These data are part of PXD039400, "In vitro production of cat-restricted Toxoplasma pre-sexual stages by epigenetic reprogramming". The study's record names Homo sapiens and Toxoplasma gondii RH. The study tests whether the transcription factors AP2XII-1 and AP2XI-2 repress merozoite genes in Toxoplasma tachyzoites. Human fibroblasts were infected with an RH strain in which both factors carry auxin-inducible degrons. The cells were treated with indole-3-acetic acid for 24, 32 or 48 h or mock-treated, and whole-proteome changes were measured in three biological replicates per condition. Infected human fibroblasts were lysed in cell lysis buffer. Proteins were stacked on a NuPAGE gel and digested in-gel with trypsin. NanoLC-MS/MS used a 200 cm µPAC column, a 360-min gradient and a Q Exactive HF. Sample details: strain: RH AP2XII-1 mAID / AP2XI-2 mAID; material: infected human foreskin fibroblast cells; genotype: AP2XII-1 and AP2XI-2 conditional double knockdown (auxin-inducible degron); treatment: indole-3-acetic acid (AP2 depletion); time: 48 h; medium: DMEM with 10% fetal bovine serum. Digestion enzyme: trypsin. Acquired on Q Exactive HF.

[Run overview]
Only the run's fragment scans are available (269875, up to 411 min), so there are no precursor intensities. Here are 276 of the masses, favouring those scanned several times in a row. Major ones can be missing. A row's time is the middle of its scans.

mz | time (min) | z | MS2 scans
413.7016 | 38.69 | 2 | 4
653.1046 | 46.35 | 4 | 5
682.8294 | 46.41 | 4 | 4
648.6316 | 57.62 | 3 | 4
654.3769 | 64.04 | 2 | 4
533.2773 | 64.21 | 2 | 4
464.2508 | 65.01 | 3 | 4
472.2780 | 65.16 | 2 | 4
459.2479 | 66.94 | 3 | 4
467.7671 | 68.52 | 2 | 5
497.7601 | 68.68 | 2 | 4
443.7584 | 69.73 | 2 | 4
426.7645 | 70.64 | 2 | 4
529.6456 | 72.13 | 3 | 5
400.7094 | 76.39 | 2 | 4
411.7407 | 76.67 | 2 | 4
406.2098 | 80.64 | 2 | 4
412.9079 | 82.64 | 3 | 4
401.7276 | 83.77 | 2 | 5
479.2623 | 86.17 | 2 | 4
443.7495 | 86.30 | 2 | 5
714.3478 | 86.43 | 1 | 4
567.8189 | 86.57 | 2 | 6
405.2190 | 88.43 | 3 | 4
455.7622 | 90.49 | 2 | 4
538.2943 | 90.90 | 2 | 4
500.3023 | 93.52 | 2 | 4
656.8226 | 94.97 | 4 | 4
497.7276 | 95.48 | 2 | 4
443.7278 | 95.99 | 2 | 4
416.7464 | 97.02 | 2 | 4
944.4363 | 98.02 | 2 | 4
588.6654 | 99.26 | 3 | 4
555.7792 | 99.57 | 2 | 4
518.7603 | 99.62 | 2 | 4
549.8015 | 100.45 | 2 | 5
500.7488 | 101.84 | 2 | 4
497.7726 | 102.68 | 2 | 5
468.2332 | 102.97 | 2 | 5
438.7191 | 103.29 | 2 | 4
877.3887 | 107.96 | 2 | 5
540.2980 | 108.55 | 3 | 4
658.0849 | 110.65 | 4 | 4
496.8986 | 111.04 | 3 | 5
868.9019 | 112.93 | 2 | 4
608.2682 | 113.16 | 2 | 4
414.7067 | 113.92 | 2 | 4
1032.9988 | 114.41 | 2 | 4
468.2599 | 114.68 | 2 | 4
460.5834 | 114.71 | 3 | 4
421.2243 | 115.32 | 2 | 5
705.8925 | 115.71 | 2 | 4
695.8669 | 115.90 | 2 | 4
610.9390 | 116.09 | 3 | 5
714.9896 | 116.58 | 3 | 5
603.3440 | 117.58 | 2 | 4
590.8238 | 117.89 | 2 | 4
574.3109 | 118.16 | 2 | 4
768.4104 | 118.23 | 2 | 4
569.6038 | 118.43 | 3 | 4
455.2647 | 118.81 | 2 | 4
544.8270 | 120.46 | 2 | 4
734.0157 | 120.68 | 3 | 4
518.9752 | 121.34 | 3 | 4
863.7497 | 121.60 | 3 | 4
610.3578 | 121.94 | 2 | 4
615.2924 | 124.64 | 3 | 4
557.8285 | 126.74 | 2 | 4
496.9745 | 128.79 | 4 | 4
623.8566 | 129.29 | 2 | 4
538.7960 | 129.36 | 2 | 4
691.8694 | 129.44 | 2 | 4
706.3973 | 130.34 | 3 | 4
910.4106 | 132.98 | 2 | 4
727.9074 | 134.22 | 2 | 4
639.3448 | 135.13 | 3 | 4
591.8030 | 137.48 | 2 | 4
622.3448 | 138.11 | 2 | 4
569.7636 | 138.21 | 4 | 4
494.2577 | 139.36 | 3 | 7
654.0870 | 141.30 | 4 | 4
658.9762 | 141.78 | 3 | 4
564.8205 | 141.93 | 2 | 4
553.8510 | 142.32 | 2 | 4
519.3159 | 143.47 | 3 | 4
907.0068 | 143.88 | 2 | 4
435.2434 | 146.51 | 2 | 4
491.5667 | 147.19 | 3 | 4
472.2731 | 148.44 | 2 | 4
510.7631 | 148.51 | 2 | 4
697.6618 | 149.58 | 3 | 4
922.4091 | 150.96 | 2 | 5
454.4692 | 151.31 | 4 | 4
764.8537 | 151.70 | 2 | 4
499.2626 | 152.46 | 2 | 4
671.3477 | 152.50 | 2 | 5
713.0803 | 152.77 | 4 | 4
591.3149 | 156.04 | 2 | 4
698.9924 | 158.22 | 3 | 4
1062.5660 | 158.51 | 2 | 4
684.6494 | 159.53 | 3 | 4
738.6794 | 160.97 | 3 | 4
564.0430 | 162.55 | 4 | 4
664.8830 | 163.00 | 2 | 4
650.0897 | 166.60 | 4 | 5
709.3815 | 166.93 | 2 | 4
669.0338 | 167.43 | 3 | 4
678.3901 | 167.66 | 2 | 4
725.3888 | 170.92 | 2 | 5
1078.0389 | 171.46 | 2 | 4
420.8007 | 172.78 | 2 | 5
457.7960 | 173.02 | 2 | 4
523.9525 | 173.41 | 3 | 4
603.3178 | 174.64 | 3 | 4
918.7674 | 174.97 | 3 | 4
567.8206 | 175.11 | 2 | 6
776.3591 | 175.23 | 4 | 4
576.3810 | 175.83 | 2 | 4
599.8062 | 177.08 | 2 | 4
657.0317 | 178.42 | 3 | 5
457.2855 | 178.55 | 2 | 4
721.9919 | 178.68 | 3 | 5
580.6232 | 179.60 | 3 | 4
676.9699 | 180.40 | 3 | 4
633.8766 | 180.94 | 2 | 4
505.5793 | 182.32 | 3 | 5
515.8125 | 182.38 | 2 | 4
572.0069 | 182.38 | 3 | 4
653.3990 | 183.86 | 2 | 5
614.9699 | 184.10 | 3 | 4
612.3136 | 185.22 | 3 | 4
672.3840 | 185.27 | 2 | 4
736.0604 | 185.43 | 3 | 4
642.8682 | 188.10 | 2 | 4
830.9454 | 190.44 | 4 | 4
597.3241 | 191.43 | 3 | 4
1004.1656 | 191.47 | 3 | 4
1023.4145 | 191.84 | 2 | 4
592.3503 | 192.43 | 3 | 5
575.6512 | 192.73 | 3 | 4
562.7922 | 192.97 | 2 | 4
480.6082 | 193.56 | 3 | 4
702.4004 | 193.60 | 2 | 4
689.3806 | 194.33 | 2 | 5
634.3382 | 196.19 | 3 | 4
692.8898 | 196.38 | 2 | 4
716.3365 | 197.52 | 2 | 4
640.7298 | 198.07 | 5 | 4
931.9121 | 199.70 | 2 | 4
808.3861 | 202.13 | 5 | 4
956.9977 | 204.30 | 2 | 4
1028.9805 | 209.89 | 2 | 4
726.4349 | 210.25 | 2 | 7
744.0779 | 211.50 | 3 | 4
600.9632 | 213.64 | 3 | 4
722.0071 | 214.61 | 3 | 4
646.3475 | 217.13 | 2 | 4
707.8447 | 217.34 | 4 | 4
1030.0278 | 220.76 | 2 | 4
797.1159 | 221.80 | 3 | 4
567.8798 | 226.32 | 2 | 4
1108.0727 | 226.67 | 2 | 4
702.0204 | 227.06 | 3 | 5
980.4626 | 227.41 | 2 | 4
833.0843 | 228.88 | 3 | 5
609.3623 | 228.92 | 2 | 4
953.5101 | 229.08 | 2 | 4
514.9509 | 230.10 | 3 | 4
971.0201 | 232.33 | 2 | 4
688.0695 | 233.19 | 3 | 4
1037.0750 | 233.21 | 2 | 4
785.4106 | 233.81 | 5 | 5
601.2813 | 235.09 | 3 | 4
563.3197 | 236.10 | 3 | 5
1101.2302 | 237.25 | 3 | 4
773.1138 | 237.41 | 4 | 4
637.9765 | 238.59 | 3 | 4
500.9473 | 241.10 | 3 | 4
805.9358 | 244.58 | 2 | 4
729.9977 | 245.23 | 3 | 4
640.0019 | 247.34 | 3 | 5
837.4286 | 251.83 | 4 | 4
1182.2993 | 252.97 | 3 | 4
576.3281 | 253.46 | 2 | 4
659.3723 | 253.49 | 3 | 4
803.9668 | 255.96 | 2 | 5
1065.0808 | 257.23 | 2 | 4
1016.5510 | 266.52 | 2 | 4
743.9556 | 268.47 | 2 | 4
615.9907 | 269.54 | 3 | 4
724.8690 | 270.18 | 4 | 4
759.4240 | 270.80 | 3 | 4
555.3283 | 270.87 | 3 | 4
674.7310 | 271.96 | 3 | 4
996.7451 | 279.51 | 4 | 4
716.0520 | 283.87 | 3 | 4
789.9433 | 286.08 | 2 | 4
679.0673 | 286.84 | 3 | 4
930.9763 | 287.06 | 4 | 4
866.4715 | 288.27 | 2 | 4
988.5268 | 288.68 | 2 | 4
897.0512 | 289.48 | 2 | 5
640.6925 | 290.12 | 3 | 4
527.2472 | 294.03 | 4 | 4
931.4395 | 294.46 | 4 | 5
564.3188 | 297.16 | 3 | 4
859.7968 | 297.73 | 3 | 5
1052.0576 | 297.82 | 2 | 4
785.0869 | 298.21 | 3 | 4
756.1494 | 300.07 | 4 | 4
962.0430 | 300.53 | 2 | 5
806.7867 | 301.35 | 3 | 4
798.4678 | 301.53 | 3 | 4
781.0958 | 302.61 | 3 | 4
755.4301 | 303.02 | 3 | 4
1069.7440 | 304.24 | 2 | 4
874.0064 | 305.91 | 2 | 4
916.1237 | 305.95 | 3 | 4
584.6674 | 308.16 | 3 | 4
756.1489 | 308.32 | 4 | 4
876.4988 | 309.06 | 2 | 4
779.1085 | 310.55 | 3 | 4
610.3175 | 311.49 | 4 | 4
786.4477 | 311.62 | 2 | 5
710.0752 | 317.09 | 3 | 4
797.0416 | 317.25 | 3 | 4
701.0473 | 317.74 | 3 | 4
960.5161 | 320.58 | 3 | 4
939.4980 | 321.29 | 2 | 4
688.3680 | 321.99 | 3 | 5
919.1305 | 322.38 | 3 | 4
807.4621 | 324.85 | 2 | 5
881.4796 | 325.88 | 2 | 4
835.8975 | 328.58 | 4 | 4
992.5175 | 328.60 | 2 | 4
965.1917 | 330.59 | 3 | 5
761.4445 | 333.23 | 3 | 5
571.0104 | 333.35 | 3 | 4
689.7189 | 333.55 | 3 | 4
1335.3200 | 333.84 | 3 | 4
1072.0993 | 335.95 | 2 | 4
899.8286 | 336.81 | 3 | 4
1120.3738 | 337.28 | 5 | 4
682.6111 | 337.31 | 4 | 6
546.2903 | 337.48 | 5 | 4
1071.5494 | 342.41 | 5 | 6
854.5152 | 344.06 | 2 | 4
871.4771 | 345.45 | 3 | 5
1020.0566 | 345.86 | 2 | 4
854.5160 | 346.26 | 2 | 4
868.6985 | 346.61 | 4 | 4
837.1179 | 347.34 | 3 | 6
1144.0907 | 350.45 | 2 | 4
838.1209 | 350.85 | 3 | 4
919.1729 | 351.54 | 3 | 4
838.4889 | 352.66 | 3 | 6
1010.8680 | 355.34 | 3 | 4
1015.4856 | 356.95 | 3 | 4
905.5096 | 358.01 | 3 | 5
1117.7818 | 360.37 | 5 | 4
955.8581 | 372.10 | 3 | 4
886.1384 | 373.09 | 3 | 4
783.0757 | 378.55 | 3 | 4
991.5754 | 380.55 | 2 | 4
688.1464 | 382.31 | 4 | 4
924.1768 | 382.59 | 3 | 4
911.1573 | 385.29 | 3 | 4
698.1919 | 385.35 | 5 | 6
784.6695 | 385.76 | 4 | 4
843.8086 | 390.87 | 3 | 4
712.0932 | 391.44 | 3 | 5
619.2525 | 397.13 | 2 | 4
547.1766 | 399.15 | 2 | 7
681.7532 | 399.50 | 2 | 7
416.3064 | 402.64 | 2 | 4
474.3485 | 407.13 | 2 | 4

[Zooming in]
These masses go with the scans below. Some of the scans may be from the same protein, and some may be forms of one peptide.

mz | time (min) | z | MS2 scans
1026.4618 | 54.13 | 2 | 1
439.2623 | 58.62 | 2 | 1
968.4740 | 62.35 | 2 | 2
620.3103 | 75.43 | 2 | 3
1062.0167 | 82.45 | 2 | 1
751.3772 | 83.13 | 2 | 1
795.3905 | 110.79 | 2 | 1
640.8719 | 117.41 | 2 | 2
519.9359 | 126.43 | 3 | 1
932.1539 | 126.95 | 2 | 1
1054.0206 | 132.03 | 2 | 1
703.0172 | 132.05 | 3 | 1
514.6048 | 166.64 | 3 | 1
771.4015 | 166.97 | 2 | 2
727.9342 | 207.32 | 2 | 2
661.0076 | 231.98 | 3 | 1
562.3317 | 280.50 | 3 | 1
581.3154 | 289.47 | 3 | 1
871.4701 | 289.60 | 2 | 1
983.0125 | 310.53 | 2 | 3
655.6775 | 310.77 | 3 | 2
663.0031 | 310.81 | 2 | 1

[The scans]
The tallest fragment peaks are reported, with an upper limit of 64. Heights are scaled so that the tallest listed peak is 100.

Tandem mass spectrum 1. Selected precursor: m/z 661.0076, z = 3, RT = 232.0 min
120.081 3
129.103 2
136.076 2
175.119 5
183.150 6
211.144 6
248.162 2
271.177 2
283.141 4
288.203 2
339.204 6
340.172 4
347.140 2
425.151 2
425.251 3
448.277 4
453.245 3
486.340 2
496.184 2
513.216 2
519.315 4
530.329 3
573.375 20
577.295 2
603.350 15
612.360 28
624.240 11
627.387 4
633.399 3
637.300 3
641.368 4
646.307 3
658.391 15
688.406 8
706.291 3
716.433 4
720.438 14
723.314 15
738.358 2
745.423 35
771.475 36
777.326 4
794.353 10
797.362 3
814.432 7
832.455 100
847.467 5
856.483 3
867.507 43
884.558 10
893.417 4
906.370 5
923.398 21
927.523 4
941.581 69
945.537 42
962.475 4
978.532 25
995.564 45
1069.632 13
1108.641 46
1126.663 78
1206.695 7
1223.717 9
Best hit: NYM(ox)AQVAEILSGDSVVLR
ID confidence: confident, 99%
Protein: Nuclease and tudor domain-containing protein (BN1205_035920, B9PNS2, Toxoplasma gondii)
Assigned peaks: 136.08 -> Imm-Y; 175.12 -> y1+; 271.18 -> y2-NH3+; 288.20 -> y2+; 347.14 -> int(M(ox)AQ); 425.15 -> b3+; 486.34 -> y4+; 496.18 -> b4+; 573.38 -> y5+; 624.24 -> b5+; 688.41 -> y6+; 706.29 -> b6-NH3+; 723.31 -> b6+; 745.42 -> y7+; 777.33 -> b7-NH3+; 794.35 -> b7+; 814.43 -> y8-H2O+; 832.46 -> y8+; 906.37 -> b8-NH3+; 923.40 -> b8+; 927.52 -> y9-H2O+; 945.54 -> y9+
Probably co-isolated: VPGQGIIQEILR (2+), giving 530.33 -> y4+; 658.39 -> y5+; 771.48 -> y6+; 884.56 -> y7+; 941.58 -> y8+; 1069.63 -> y9+; 1126.66 -> y10+; 1223.72 -> y11+

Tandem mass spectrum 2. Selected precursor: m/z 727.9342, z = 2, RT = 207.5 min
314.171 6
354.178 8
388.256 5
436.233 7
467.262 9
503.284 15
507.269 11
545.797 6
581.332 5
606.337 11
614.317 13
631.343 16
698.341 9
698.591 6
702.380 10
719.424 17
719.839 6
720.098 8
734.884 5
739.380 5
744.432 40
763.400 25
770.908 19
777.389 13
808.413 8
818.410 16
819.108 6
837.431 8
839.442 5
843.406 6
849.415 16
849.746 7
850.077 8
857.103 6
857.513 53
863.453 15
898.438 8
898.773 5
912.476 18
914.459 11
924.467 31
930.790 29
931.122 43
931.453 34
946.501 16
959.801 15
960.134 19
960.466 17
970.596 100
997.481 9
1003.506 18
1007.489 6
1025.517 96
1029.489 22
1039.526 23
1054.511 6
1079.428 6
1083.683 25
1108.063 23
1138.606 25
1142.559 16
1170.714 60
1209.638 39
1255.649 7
Best hit: GNISILLLQN(deam)GLAK
ID confidence: confident, 98%
Protein: Nuclease and tudor domain-containing protein (BN1205_035920, B9PNS2, Toxoplasma gondii)
Assigned peaks: 354.18 -> b4-H2O+; 388.26 -> y4+; 467.26 -> b5-H2O+; 503.28 -> y5+; 581.33 -> b6-NH3+; 614.32 -> y6-NH3+; 631.34 -> y6+; 719.42 -> parent-NH3++; 744.43 -> y7+; 857.51 -> y8+; 970.60 -> y9+; 1083.68 -> y10+; 1170.71 -> y11+

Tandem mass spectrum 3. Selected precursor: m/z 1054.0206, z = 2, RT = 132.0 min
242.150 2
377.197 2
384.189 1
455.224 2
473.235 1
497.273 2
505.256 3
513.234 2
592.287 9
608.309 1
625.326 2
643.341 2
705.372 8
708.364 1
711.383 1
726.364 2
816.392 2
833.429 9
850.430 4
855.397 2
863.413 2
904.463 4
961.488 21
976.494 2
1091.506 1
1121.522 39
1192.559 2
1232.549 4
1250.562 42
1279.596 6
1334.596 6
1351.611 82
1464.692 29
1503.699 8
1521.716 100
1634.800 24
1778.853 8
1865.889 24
Best hit: IQSGSLGLTEC(cam)GAQLSQAMR
ID confidence: confident, 99%
Protein: Nuclease and tudor domain-containing protein (BN1205_035920, B9PNS2, Toxoplasma gondii)
Assigned peaks: 242.15 -> b2+; 377.20 -> y3+; 455.22 -> b5-H2O+; 473.24 -> b5+; 505.26 -> y4+; 592.29 -> y5+; 625.33 -> b7-H2O+; 643.34 -> b7+; 705.37 -> y6+; 833.43 -> y7+; 904.46 -> y8+; 961.49 -> y9+; 1121.52 -> y10+; 1232.55 -> y11-H2O+; 1250.56 -> y11+; 1351.61 -> y12+; 1464.69 -> y13+; 1503.70 -> y14-H2O+; 1521.72 -> y14+; 1634.80 -> y15+; 1778.85 -> y17+; 1865.89 -> y18+

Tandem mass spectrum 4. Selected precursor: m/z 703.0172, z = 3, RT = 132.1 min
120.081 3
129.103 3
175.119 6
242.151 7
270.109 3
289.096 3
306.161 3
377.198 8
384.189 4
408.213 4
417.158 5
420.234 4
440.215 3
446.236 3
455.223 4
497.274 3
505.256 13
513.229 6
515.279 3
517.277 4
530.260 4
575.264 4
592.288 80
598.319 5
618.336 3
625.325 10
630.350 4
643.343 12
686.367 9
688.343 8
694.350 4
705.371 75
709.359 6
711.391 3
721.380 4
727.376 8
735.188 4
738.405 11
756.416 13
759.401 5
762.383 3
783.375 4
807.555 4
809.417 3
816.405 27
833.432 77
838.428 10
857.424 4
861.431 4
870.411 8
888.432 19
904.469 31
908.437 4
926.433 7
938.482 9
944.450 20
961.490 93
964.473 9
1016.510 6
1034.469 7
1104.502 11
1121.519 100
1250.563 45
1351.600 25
Same neutral mass as scan 3, in a different charge state and at about the same time. The peaks in common include scan 3's y5+, y6+, y7+, y8+, y9+, y10+, y11+ and y12+.
Best hit: IQSGSLGLTEC(cam)GAQLSQAMR
ID confidence: confident, 98%
Protein: Nuclease and tudor domain-containing protein (BN1205_035920, B9PNS2, Toxoplasma gondii)
Assigned peaks: 175.12 -> y1+; 242.15 -> b2+; 289.10 -> int(C(cam)GA); 306.16 -> y2+; 377.20 -> y3+; 408.21 -> y7-H2O++; 417.16 -> int(C(cam)GAQ); 455.22 -> b5-H2O+; 505.26 -> y4+; 575.26 -> y5-NH3+; 592.29 -> y5+; 643.34 -> b7+; 688.34 -> y6-NH3+; 705.37 -> y6+; 816.41 -> y7-NH3+; 833.43 -> y7+; 904.47 -> y8+; 961.49 -> y9+; 1104.50 -> y10-NH3+; 1121.52 -> y10+; 1250.56 -> y11+; 1351.60 -> y12+

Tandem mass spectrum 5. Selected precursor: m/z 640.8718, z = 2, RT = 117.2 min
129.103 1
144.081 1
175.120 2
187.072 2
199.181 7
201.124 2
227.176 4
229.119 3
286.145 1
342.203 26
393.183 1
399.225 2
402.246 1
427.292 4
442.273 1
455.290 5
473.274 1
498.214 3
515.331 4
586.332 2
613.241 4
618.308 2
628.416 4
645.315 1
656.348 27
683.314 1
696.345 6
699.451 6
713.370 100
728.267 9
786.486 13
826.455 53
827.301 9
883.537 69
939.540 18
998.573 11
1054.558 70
Best hit: IIDLLGPANAQR
ID confidence: confident, 99%
Protein: Nuclease and tudor domain-containing protein (BN1205_035920, B9PNS2, Toxoplasma gondii)
Assigned peaks: 175.12 -> y1+; 199.18 -> a2+; 201.12 -> int(ID-CO); 227.18 -> b2+; 229.12 -> int(ID); 342.20 -> b3+; 399.23 -> int(DLLG); 427.29 -> a4+; 455.29 -> b4+; 656.35 -> y6+; 696.35 -> y7-NH3+; 713.37 -> y7+; 826.46 -> y8+; 939.54 -> y9+; 1054.56 -> y10+

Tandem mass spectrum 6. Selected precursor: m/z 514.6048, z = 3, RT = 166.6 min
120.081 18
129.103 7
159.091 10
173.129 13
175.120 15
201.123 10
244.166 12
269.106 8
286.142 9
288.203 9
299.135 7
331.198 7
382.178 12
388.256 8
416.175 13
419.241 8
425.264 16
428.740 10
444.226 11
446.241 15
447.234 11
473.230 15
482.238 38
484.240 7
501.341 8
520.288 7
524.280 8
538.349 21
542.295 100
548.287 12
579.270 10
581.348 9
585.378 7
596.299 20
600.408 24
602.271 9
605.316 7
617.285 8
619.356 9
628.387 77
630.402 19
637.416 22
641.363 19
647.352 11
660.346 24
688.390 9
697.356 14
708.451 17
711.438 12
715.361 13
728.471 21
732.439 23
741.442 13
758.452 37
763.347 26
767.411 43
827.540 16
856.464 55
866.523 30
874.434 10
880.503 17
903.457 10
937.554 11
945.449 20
Best hit: MHFVSLWVPNSPK
ID confidence: confident, 99%
Protein: Nuclease and tudor domain-containing protein (BN1205_035920, B9PNS2, Toxoplasma gondii)
Assigned peaks: 120.08 -> Imm-F; 129.10 -> y1-H2O+; 159.09 -> Imm-W; 244.17 -> y2+; 269.11 -> b2+; 299.14 -> int(PNS); 331.20 -> y3+; 416.18 -> b3+; 524.28 -> y5-H2O+; 542.30 -> y5+; 602.27 -> b5+; 641.36 -> y6+; 697.36 -> b6-H2O+; 715.36 -> b6+

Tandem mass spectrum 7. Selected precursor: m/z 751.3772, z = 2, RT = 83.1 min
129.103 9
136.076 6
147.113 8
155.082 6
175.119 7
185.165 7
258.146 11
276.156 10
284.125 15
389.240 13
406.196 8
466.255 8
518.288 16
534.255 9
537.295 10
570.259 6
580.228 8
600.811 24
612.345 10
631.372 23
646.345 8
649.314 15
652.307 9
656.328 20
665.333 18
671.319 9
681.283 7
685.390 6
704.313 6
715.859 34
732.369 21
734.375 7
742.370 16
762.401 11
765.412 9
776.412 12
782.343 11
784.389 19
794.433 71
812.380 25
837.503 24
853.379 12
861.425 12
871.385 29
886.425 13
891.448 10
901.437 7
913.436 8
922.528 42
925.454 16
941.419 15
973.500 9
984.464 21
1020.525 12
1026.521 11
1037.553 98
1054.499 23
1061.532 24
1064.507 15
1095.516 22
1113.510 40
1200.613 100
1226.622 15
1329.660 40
Best hit: ATEYDKYLELEK
ID confidence: confident, 99%
Protein: Nuclease and tudor domain-containing protein (BN1205_035920, B9PNS2, Toxoplasma gondii)
Assigned peaks: 129.10 -> y1-H2O+; 136.08 -> Imm-Y; 147.11 -> y1+; 155.08 -> b2-H2O+; 258.15 -> y2-H2O+; 276.16 -> y2+; 284.13 -> b3-H2O+; 389.24 -> y3+; 406.20 -> int(YLE); 518.29 -> y4+; 570.26 -> int(YDKY); 580.23 -> b5+; 600.81 -> y9++; 631.37 -> y5+; 656.33 -> y10-H2O++; 665.33 -> y10++; 715.86 -> y11++; 742.37 -> parent-H2O++; 776.41 -> y6-H2O+; 794.43 -> y6+; 853.38 -> b7-H2O+; 871.39 -> b7+; 922.53 -> y7+; 984.46 -> b8+; 1020.53 -> y8-NH3+; 1037.55 -> y8+; 1113.51 -> b9+; 1200.61 -> y9+; 1329.66 -> y10+

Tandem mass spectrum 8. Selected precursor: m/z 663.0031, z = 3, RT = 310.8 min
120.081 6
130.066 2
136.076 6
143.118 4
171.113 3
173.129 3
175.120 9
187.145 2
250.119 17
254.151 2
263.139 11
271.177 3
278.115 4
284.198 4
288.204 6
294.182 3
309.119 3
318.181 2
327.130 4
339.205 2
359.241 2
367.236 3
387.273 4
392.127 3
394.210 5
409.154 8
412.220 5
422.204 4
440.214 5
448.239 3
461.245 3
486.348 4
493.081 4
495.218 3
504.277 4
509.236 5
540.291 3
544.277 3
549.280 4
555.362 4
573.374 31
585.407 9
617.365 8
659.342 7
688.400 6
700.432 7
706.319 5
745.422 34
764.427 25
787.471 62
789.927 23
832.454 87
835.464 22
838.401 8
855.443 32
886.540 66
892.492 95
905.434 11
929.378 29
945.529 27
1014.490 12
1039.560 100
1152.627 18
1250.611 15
Against scan 1, the neutral mass is about 5.99 Da heavier. Shared peaks include scan 1's y1+, y2+, y5+, y6+, y7+, y8+ and y9+. Moved by the same mass: that scan's b8+ to 929.38.
Best hit: NYMAQVAEILSGDSVVLR, carrying a sodium ion in place of a proton (+21.982 Da) at an undetermined site
ID confidence: fairly confident, 90%
Protein: Nuclease and tudor domain-containing protein (BN1205_035920, B9PNS2, Toxoplasma gondii)
Assigned peaks: 136.08 -> Imm-Y; 175.12 -> y1+; 250.12 -> a2+; 271.18 -> y2-NH3+; 278.12 -> b2+; 288.20 -> y2+; 387.27 -> y3+; 392.13 -> b3-NH3+; 409.15 -> b3+; 555.36 -> y5-H2O+; 573.37 -> y5+; 688.40 -> y6+; 745.42 -> y7+; 789.93 -> y15++; 832.45 -> y8+; 855.44 -> y16++; 929.38 -> b8+; 945.53 -> y9+

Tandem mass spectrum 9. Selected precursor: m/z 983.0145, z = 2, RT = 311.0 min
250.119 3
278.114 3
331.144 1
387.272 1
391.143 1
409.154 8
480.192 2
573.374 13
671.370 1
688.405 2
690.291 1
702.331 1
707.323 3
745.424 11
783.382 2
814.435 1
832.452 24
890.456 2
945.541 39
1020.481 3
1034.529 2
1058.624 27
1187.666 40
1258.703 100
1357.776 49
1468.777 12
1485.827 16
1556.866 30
Relative to scan 1, this peptide measures about 15.99 Da lighter. Shared peaks include scan 1's y5+, y6+, y7+, y8+ and y9+. Shifted by that mass: scan 1's b3+ to 409.15, b4+ to 480.19, b6+ to 707.32.
Best hit: NYMAQVAEILSGDSVVLR
ID confidence: confident, 99%
Protein: Nuclease and tudor domain-containing protein (BN1205_035920, B9PNS2, Toxoplasma gondii)
Assigned peaks: 250.12 -> a2+; 278.11 -> b2+; 331.14 -> int(MAQ); 387.27 -> y3+; 391.14 -> b3-H2O+; 409.15 -> b3+; 480.19 -> b4+; 573.37 -> y5+; 671.37 -> y6-NH3+; 688.41 -> y6+; 690.29 -> b6-NH3+; 707.32 -> b6+; 745.42 -> y7+; 814.44 -> y8-H2O+; 832.45 -> y8+; 945.54 -> y9+; 1020.48 -> b9+; 1058.62 -> y10+; 1187.67 -> y11+; 1258.70 -> y12+; 1357.78 -> y13+; 1485.83 -> y14+; 1556.87 -> y15+

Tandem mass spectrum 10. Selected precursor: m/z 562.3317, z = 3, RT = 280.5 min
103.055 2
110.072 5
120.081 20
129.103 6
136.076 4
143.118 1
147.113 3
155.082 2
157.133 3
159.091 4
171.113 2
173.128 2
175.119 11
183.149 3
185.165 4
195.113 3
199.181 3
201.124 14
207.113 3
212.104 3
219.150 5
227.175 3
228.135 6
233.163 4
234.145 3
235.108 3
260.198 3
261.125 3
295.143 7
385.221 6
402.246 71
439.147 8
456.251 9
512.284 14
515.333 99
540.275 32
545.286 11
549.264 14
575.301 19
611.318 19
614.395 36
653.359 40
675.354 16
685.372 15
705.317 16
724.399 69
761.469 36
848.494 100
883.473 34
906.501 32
Best hit: IPSQNIAISFVLGGIR
ID confidence: confident, 98%
Protein: Nuclease and tudor domain-containing protein (BN1205_035920, B9PNS2, Toxoplasma gondii)
Assigned peaks: 120.08 -> Imm-F; 143.12 -> int(LG-CO); 171.11 -> int(LG); 173.13 -> int(IS-CO); 175.12 -> y1+; 183.15 -> a2+; 201.12 -> int(IS); 207.11 -> int(SF-CO); 228.14 -> int(NI); 235.11 -> int(SF); 385.22 -> y4-NH3+; 402.25 -> y4+; 512.28 -> a5+; 515.33 -> y5+; 540.28 -> b5+; 611.32 -> int(PSQNIA); 614.40 -> y6+; 653.36 -> b6+; 724.40 -> b7+; 761.47 -> y7+; 848.49 -> y8+; 906.50 -> b9-H2O+

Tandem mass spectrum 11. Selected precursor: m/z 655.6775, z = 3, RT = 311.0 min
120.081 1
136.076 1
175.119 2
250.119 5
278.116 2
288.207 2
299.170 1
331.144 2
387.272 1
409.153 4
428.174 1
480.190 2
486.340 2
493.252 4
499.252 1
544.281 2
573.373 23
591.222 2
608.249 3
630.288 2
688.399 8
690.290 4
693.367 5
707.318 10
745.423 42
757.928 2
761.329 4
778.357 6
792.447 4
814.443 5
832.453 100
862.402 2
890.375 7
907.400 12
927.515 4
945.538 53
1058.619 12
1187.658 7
Same neutral mass as scan 9, at another charge and at about the same time. Shared peaks include scan 9's y3+, y5+, y6+, y7+, y8+, y9+, y10+ and y11+.
Best hit: NYMAQVAEILSGDSVVLR
ID confidence: confident, 99%
Protein: Nuclease and tudor domain-containing protein (BN1205_035920, B9PNS2, Toxoplasma gondii)
Assigned peaks: 136.08 -> Imm-Y; 175.12 -> y1+; 250.12 -> a2+; 278.12 -> b2+; 288.21 -> y2+; 299.17 -> int(AQV); 331.14 -> int(MAQ); 387.27 -> y3+; 409.15 -> b3+; 480.19 -> b4+; 486.34 -> y4+; 573.37 -> y5+; 591.22 -> b5-NH3+; 608.25 -> b5+; 688.40 -> y6+; 690.29 -> b6-NH3+; 707.32 -> b6+; 745.42 -> y7+; 761.33 -> b7-NH3+; 778.36 -> b7+; 814.44 -> y8-H2O+; 832.45 -> y8+; 890.38 -> b8-NH3+; 907.40 -> b8+; 945.54 -> y9+; 1058.62 -> y10+; 1187.66 -> y11+

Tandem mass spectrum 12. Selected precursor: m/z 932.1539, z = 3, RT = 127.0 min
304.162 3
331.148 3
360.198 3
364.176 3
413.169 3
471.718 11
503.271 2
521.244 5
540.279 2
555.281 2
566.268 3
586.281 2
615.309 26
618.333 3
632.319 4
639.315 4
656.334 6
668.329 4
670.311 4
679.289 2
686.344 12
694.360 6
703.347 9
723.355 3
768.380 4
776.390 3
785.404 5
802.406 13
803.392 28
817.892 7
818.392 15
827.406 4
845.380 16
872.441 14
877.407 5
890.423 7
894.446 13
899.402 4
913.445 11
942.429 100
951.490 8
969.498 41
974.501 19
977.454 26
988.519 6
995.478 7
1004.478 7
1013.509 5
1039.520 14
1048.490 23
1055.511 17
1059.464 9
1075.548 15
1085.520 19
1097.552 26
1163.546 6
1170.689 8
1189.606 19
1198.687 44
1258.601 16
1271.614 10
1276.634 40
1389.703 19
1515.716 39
Best hit: VIVEYVREPLPSASGAALPPASDDQGR
ID confidence: tentative, 60%
Protein: Nuclease and tudor domain-containing protein (BN1205_035920, B9PNS2, Toxoplasma gondii), if the peptide is right
Assigned peaks: 360.20 -> y3+; 471.72 -> y9++; 845.38 -> y8+; 942.43 -> y9+; 1055.51 -> y10+; 1170.69 -> a10+; 1198.69 -> b10+

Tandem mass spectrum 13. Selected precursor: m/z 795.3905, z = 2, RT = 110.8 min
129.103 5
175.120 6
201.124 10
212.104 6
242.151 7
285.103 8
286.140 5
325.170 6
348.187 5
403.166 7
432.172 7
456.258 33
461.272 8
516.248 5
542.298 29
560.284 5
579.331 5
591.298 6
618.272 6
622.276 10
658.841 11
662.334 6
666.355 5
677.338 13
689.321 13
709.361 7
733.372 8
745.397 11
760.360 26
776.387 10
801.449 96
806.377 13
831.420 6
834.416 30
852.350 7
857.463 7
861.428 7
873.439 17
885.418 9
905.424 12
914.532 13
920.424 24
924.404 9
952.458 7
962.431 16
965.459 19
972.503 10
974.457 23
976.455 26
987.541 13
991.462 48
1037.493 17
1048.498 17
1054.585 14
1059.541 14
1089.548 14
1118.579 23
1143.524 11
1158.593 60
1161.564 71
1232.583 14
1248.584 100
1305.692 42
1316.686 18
Best hit: none found

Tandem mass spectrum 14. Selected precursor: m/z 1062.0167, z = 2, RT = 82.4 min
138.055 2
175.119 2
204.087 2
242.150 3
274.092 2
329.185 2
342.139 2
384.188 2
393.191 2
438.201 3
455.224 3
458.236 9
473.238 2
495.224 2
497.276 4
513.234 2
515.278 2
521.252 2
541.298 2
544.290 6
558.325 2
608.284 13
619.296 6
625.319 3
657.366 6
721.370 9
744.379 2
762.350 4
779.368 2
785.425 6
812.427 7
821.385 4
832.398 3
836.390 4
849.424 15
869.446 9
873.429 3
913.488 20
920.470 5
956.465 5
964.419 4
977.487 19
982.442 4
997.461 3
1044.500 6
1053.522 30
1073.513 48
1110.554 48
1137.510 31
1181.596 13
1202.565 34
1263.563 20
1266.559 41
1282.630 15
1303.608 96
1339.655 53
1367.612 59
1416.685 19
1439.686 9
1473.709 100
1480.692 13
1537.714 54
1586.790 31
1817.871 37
Relative to scan 4, this peptide measures about 15.99 Da heavier. Recurring here: that scan's b2+ and y1+. Shifted by that mass: that scan's y3+ to 393.19, y4+ to 521.25, y5+ to 608.28, y6+ to 721.37, y7+ to 849.42.
Best hit: IQSGSLGLTEC(cam)GAQLSQAM(ox)R
ID confidence: confident, 99%
Protein: Nuclease and tudor domain-containing protein (BN1205_035920, B9PNS2, Toxoplasma gondii)
Assigned peaks: 175.12 -> y1+; 242.15 -> b2+; 329.19 -> b3+; 393.19 -> y3+; 455.22 -> b5-H2O+; 473.24 -> b5+; 521.25 -> y4+; 608.28 -> y5+; 657.37 -> y6-CH4SO+; 721.37 -> y6+; 785.43 -> y7-CH4SO+; 832.40 -> y7-NH3+; 849.42 -> y7+; 913.49 -> y9-CH4SO+; 920.47 -> y8+; 977.49 -> y9+; 1073.51 -> y10-CH4SO+; 1137.51 -> y10+; 1202.57 -> y11-CH4SO+; 1266.56 -> y11+; 1303.61 -> y12-CH4SO+; 1367.61 -> y12+; 1416.69 -> y13-CH4SO+; 1473.71 -> y14-CH4SO+; 1480.69 -> y13+; 1537.71 -> y14+; 1586.79 -> y15-CH4SO+

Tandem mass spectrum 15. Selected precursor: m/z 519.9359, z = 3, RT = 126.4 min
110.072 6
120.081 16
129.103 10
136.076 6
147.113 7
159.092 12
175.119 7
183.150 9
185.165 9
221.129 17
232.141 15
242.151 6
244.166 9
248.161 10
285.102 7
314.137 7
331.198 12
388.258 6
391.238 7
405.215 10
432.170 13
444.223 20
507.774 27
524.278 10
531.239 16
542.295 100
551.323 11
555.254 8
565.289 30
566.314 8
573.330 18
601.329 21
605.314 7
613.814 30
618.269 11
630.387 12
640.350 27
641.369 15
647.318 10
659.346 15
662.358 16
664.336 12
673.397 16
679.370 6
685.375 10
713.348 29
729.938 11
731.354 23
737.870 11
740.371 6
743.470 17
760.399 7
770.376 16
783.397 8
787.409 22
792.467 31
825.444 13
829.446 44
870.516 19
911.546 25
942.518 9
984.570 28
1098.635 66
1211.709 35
Compared with scan 6, this peptide measures about 15.99 Da heavier. Shared peaks include scan 6's y2+, y3+, y5+ and y6+. Shifted by that mass: scan 6's b2+ to 285.10, b3+ to 432.17, b5+ to 618.27, b6+ to 731.35.
Best hit: M(ox)HFVSLWVPNSPK
ID confidence: confident, 99%
Protein: Nuclease and tudor domain-containing protein (BN1205_035920, B9PNS2, Toxoplasma gondii)
Assigned peaks: 110.07 -> Imm-H; 120.08 -> Imm-F; 129.10 -> y1-H2O+; 147.11 -> y1+; 159.09 -> Imm-W; 244.17 -> y2+; 285.10 -> b2+; 331.20 -> y3+; 405.22 -> y7-H2O++; 432.17 -> b3+; 524.28 -> y5-H2O+; 531.24 -> b4+; 542.30 -> y5+; 618.27 -> b5+; 641.37 -> y6+; 713.35 -> b6-H2O+; 731.35 -> b6+

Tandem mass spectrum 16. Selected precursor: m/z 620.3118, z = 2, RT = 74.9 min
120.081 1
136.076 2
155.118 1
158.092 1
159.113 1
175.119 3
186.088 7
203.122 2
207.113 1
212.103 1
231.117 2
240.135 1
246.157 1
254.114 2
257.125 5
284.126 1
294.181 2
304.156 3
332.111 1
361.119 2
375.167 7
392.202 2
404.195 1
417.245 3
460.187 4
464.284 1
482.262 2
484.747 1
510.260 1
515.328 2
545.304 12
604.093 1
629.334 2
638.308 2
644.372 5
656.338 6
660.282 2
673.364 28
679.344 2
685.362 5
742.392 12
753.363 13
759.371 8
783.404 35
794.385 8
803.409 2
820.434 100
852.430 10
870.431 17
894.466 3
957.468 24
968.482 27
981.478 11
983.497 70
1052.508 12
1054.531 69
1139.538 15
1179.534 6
Best hit: ANAYFQQLER
ID confidence: confident, 99%
Protein: Nuclease and tudor domain-containing protein (BN1205_035920, B9PNS2, Toxoplasma gondii)
Assigned peaks: 120.08 -> Imm-F; 136.08 -> Imm-Y; 158.09 -> a2+; 175.12 -> y1+; 186.09 -> b2+; 257.13 -> b3+; 404.20 -> int(FQQ); 417.25 -> y3+; 545.30 -> y4+; 656.34 -> y5-NH3+; 673.36 -> y5+; 803.41 -> y6-NH3+; 820.43 -> y6+; 983.50 -> y7+; 1054.53 -> y8+
Probably co-isolated: VSPSSPGFSFTK (2+), giving 482.26 -> y4+; 629.33 -> y5+; 759.37 -> b8+; 783.40 -> y7+; 870.43 -> y8+; 957.47 -> y9+

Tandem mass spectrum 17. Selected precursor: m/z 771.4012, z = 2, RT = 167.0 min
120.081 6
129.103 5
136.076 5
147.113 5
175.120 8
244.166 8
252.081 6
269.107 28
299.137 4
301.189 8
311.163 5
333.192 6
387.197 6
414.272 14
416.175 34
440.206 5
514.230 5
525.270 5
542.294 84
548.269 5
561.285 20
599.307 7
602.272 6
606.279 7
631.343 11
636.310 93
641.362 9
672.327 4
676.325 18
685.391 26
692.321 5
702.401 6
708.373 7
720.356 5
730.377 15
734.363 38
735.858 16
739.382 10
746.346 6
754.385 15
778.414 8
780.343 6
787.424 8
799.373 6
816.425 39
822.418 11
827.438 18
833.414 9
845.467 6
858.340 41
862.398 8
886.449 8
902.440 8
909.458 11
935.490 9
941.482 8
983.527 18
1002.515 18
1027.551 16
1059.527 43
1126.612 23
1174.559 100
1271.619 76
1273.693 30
The same neutral mass as scan 6, at another charge and at about the same time. The peaks in common include that scan's b2+, b3+, b5+, y2+, y5+ and y6+.
Best hit: MHFVSLWVPNSPK
ID confidence: confident, 99%
Protein: Nuclease and tudor domain-containing protein (BN1205_035920, B9PNS2, Toxoplasma gondii)
Assigned peaks: 120.08 -> Imm-F; 129.10 -> y1-H2O+; 147.11 -> y1+; 244.17 -> y2+; 269.11 -> b2+; 299.14 -> int(PNS); 416.18 -> b3+; 525.27 -> y5-NH3+; 542.29 -> y5+; 602.27 -> b5+; 641.36 -> y6+; 827.44 -> y7+; 1027.55 -> y9+; 1126.61 -> y10+; 1273.69 -> y11+

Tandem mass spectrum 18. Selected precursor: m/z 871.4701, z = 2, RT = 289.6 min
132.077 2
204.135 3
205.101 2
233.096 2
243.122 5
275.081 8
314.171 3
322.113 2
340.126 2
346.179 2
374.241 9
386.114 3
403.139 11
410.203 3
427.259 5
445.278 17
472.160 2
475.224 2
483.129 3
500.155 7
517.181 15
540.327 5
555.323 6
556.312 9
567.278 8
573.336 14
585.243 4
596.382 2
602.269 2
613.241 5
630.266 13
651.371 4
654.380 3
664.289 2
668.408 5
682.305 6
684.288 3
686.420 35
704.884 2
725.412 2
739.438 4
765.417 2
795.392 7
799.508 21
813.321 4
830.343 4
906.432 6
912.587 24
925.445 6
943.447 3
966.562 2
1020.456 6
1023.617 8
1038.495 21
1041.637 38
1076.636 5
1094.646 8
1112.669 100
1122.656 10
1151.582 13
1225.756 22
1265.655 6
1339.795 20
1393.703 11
Best hit: NC(cam)QNIAELILQAGLGK
ID confidence: confident, 99%
Protein: Nuclease and tudor domain-containing protein (BN1205_035920, B9PNS2, Toxoplasma gondii)
Assigned peaks: 204.14 -> y2+; 275.08 -> b2+; 314.17 -> int(IAE); 374.24 -> y4+; 386.11 -> b3-NH3+; 403.14 -> b3+; 445.28 -> y5+; 500.16 -> b4-NH3+; 517.18 -> b4+; 556.31 -> y6-NH3+; 573.34 -> y6+; 602.27 -> a5+; 613.24 -> b5-NH3+; 630.27 -> b5+; 686.42 -> y7+; 799.51 -> y8+; 813.32 -> b7-NH3+; 830.34 -> b7+; 912.59 -> y9+; 1023.62 -> y10-H2O+; 1038.50 -> b9-H2O+; 1041.64 -> y10+; 1094.65 -> y11-H2O+; 1112.67 -> y11+; 1151.58 -> b10-H2O+; 1225.76 -> y12+; 1339.80 -> y13+

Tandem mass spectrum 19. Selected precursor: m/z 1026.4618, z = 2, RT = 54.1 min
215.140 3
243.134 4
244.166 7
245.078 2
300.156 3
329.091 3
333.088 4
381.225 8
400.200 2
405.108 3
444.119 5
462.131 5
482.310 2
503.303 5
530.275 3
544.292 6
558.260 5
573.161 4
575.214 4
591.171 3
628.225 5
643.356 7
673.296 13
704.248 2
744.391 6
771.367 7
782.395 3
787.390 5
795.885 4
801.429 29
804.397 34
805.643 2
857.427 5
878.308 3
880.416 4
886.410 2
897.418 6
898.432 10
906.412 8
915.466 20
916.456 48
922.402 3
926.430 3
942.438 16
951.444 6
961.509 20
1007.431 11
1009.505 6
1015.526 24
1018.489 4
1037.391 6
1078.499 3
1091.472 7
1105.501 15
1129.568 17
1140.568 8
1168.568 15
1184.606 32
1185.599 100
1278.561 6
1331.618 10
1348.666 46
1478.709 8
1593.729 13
Best hit: IEGC(cam)DEYGNVNGTVYHPK
ID confidence: confident, 99%
Protein: Nuclease and tudor domain-containing protein (BN1205_035920, B9PNS2, Toxoplasma gondii)
Assigned peaks: 215.14 -> a2+; 243.13 -> b2+; 244.17 -> y2+; 245.08 -> int(DE); 300.16 -> b3+; 333.09 -> int(GC(cam)D); 381.23 -> y3+; 400.20 -> int(VYH); 405.11 -> int(C(cam)DE); 462.13 -> int(EGC(cam)D); 544.29 -> y4+; 575.21 -> b5+; 643.36 -> y5+; 704.25 -> b6+; 801.43 -> y7+; 898.43 -> y8-NH3+; 915.47 -> y8+; 1168.57 -> y11-NH3+; 1185.60 -> y11+; 1348.67 -> y12+

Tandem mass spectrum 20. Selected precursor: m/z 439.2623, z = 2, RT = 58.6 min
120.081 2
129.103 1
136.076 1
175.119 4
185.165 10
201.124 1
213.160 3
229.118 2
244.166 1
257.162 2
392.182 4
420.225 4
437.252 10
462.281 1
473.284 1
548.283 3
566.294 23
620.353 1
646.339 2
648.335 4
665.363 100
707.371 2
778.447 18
Best hit: VIVEYVR
ID confidence: confident, 99%
Protein: Nuclease and tudor domain-containing protein (BN1205_035920, B9PNS2, Toxoplasma gondii)
Assigned peaks: 136.08 -> Imm-Y; 175.12 -> y1+; 185.17 -> a2+; 201.12 -> int(VE-CO); 213.16 -> b2+; 229.12 -> int(VE); 257.16 -> y2-NH3+; 392.18 -> int(VEY); 420.23 -> y3-NH3+; 437.25 -> y3+; 548.28 -> y4-H2O+; 566.29 -> y4+; 648.34 -> y5-NH3+; 665.36 -> y5+; 778.45 -> y6+

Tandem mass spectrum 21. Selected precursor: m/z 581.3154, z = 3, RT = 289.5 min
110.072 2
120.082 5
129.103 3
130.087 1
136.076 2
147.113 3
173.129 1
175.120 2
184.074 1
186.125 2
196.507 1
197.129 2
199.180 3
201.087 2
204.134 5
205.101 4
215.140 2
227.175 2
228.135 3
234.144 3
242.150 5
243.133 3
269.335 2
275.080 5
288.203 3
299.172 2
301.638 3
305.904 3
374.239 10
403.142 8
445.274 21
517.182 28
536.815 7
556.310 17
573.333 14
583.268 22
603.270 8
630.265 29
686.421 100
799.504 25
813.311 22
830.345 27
Same neutral mass as scan 18, in a different charge state and at about the same time. Recurring here: scan 18's b5+, b7+, y2+, y4+, y5+, y6+, y7+ and y8+.
Best hit: NC(cam)QNIAELILQAGLGK
ID confidence: confident, 99%
Protein: Nuclease and tudor domain-containing protein (BN1205_035920, B9PNS2, Toxoplasma gondii)
Assigned peaks: 129.10 -> y1-H2O+; 130.09 -> y1-NH3+; 147.11 -> y1+; 186.13 -> y2-H2O+; 199.18 -> int(LI-CO); 201.09 -> int(AE); 204.13 -> y2+; 215.14 -> int(EL-CO); 227.18 -> int(LI); 228.14 -> int(NI); 242.15 -> int(LQ); 243.13 -> int(EL); 275.08 -> b2+; 299.17 -> int(NIA); 374.24 -> y4+; 403.14 -> b3+; 445.27 -> y5+; 517.18 -> b4+; 556.31 -> y6-NH3+; 573.33 -> y6+; 630.27 -> b5+; 686.42 -> y7+; 799.50 -> y8+; 813.31 -> b7-NH3+; 830.35 -> b7+

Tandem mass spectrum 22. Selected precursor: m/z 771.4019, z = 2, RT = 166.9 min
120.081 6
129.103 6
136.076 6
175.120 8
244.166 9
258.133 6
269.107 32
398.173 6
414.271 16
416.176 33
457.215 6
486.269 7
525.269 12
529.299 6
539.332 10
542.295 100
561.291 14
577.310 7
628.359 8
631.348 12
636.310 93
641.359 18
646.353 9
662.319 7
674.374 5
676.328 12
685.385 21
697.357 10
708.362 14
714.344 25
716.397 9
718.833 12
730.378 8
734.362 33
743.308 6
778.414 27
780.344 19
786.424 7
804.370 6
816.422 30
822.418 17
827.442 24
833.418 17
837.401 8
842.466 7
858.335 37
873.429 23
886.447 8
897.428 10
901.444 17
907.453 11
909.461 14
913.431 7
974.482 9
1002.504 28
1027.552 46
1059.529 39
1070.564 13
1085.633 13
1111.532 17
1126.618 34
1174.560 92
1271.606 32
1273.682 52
The same precursor as scan 17 and at about the same time. Shared peaks include that scan's b3+, y2+, y5+, y6+, y7+, y9+, y10+ and y11+.
Best hit: MHFVSLWVPNSPK
ID confidence: confident, 99%
Protein: Nuclease and tudor domain-containing protein (BN1205_035920, B9PNS2, Toxoplasma gondii)
Assigned peaks: 120.08 -> Imm-F; 129.10 -> y1-H2O+; 244.17 -> y2+; 269.11 -> b2+; 416.18 -> b3+; 486.27 -> int(VSLW); 525.27 -> y5-NH3+; 542.30 -> y5+; 641.36 -> y6+; 697.36 -> b6-H2O+; 827.44 -> y7+; 901.44 -> b7+; 1027.55 -> y9+; 1126.62 -> y10+; 1273.68 -> y11+

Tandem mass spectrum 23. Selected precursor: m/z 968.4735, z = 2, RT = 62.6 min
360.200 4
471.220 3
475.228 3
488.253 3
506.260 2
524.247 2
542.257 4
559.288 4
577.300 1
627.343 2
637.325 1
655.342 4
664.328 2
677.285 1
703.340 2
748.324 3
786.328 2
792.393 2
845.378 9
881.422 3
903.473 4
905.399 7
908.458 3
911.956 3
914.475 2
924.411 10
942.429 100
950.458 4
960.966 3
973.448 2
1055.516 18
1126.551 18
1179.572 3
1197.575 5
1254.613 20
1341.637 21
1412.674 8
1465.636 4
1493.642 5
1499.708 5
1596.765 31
Best hit: EPLPSASGAALPPASDDQGR
ID confidence: confident, 99%
Protein: Nuclease and tudor domain-containing protein (BN1205_035920, B9PNS2, Toxoplasma gondii)
Assigned peaks: 360.20 -> y3+; 471.22 -> int(PSASGA); 475.23 -> y4+; 506.26 -> b5-H2O+; 577.30 -> b6-H2O+; 664.33 -> b7-H2O+; 677.29 -> y6+; 748.32 -> y7+; 792.39 -> b9-H2O+; 845.38 -> y8+; 924.41 -> y9-H2O+; 942.43 -> y9+; 1055.52 -> y10+; 1126.55 -> y11+; 1179.57 -> y12-H2O+; 1197.58 -> y12+; 1254.61 -> y13+; 1341.64 -> y14+; 1412.67 -> y15+; 1499.71 -> y16+; 1596.77 -> y17+

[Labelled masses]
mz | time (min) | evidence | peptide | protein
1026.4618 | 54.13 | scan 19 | IEGC(cam)DEYGNVNGTVYHPK | Nuclease and tudor domain-containing protein (B9PNS2)
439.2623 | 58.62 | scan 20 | VIVEYVR | Nuclease and tudor domain-containing protein (B9PNS2)
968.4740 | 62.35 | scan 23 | EPLPSASGAALPPASDDQGR | Nuclease and tudor domain-containing protein (B9PNS2)
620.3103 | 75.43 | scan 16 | ANAYFQQLER | Nuclease and tudor domain-containing protein (B9PNS2)
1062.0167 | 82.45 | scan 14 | IQSGSLGLTEC(cam)GAQLSQAM(ox)R | Nuclease and tudor domain-containing protein (B9PNS2)
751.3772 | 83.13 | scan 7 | ATEYDKYLELEK | Nuclease and tudor domain-containing protein (B9PNS2)
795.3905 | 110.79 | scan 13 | unlabelled | -
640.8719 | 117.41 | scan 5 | IIDLLGPANAQR | Nuclease and tudor domain-containing protein (B9PNS2)
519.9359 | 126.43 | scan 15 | M(ox)HFVSLWVPNSPK | Nuclease and tudor domain-containing protein (B9PNS2)
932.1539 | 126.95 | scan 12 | VIVEYVREPLPSASGAALPPASDDQGR (uncertain) | Nuclease and tudor domain-containing protein (B9PNS2), if the peptide is right
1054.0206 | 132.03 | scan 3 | IQSGSLGLTEC(cam)GAQLSQAMR | Nuclease and tudor domain-containing protein (B9PNS2)
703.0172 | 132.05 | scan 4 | IQSGSLGLTEC(cam)GAQLSQAMR | Nuclease and tudor domain-containing protein (B9PNS2)
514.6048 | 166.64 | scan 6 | MHFVSLWVPNSPK | Nuclease and tudor domain-containing protein (B9PNS2)
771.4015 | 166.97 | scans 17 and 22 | MHFVSLWVPNSPK | Nuclease and tudor domain-containing protein (B9PNS2)
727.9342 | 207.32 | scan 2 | GNISILLLQN(deam)GLAK | Nuclease and tudor domain-containing protein (B9PNS2)
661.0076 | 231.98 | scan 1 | NYM(ox)AQVAEILSGDSVVLR | Nuclease and tudor domain-containing protein (B9PNS2)
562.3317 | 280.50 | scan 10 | IPSQNIAISFVLGGIR | Nuclease and tudor domain-containing protein (B9PNS2)
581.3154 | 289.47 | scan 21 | NC(cam)QNIAELILQAGLGK | Nuclease and tudor domain-containing protein (B9PNS2)
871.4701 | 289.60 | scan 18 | NC(cam)QNIAELILQAGLGK | Nuclease and tudor domain-containing protein (B9PNS2)
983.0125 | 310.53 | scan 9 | NYMAQVAEILSGDSVVLR | Nuclease and tudor domain-containing protein (B9PNS2)
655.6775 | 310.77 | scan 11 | NYMAQVAEILSGDSVVLR | Nuclease and tudor domain-containing protein (B9PNS2)
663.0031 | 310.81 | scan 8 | NYMAQVAEILSGDSVVLR and a sodium ion in place of a proton (+21.982 Da), position not fixed by the fragments | Nuclease and tudor domain-containing protein (B9PNS2)

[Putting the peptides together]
- Scans 1, 2, 3, 4, 5, 6, 7, 8, 9, 10, 11, 14, 15, 16, 17, 18, 19, 20, 21, 22 and 23: 12 peptides of Nuclease and tudor domain-containing protein (BN1205_035920, B9PNS2, Toxoplasma gondii). These scans cover residues 258-309, 333-350, 402-441, 450-465, 476-487, 508-529 and 550-565 of its 941 residues. Scan 12 may belong here too.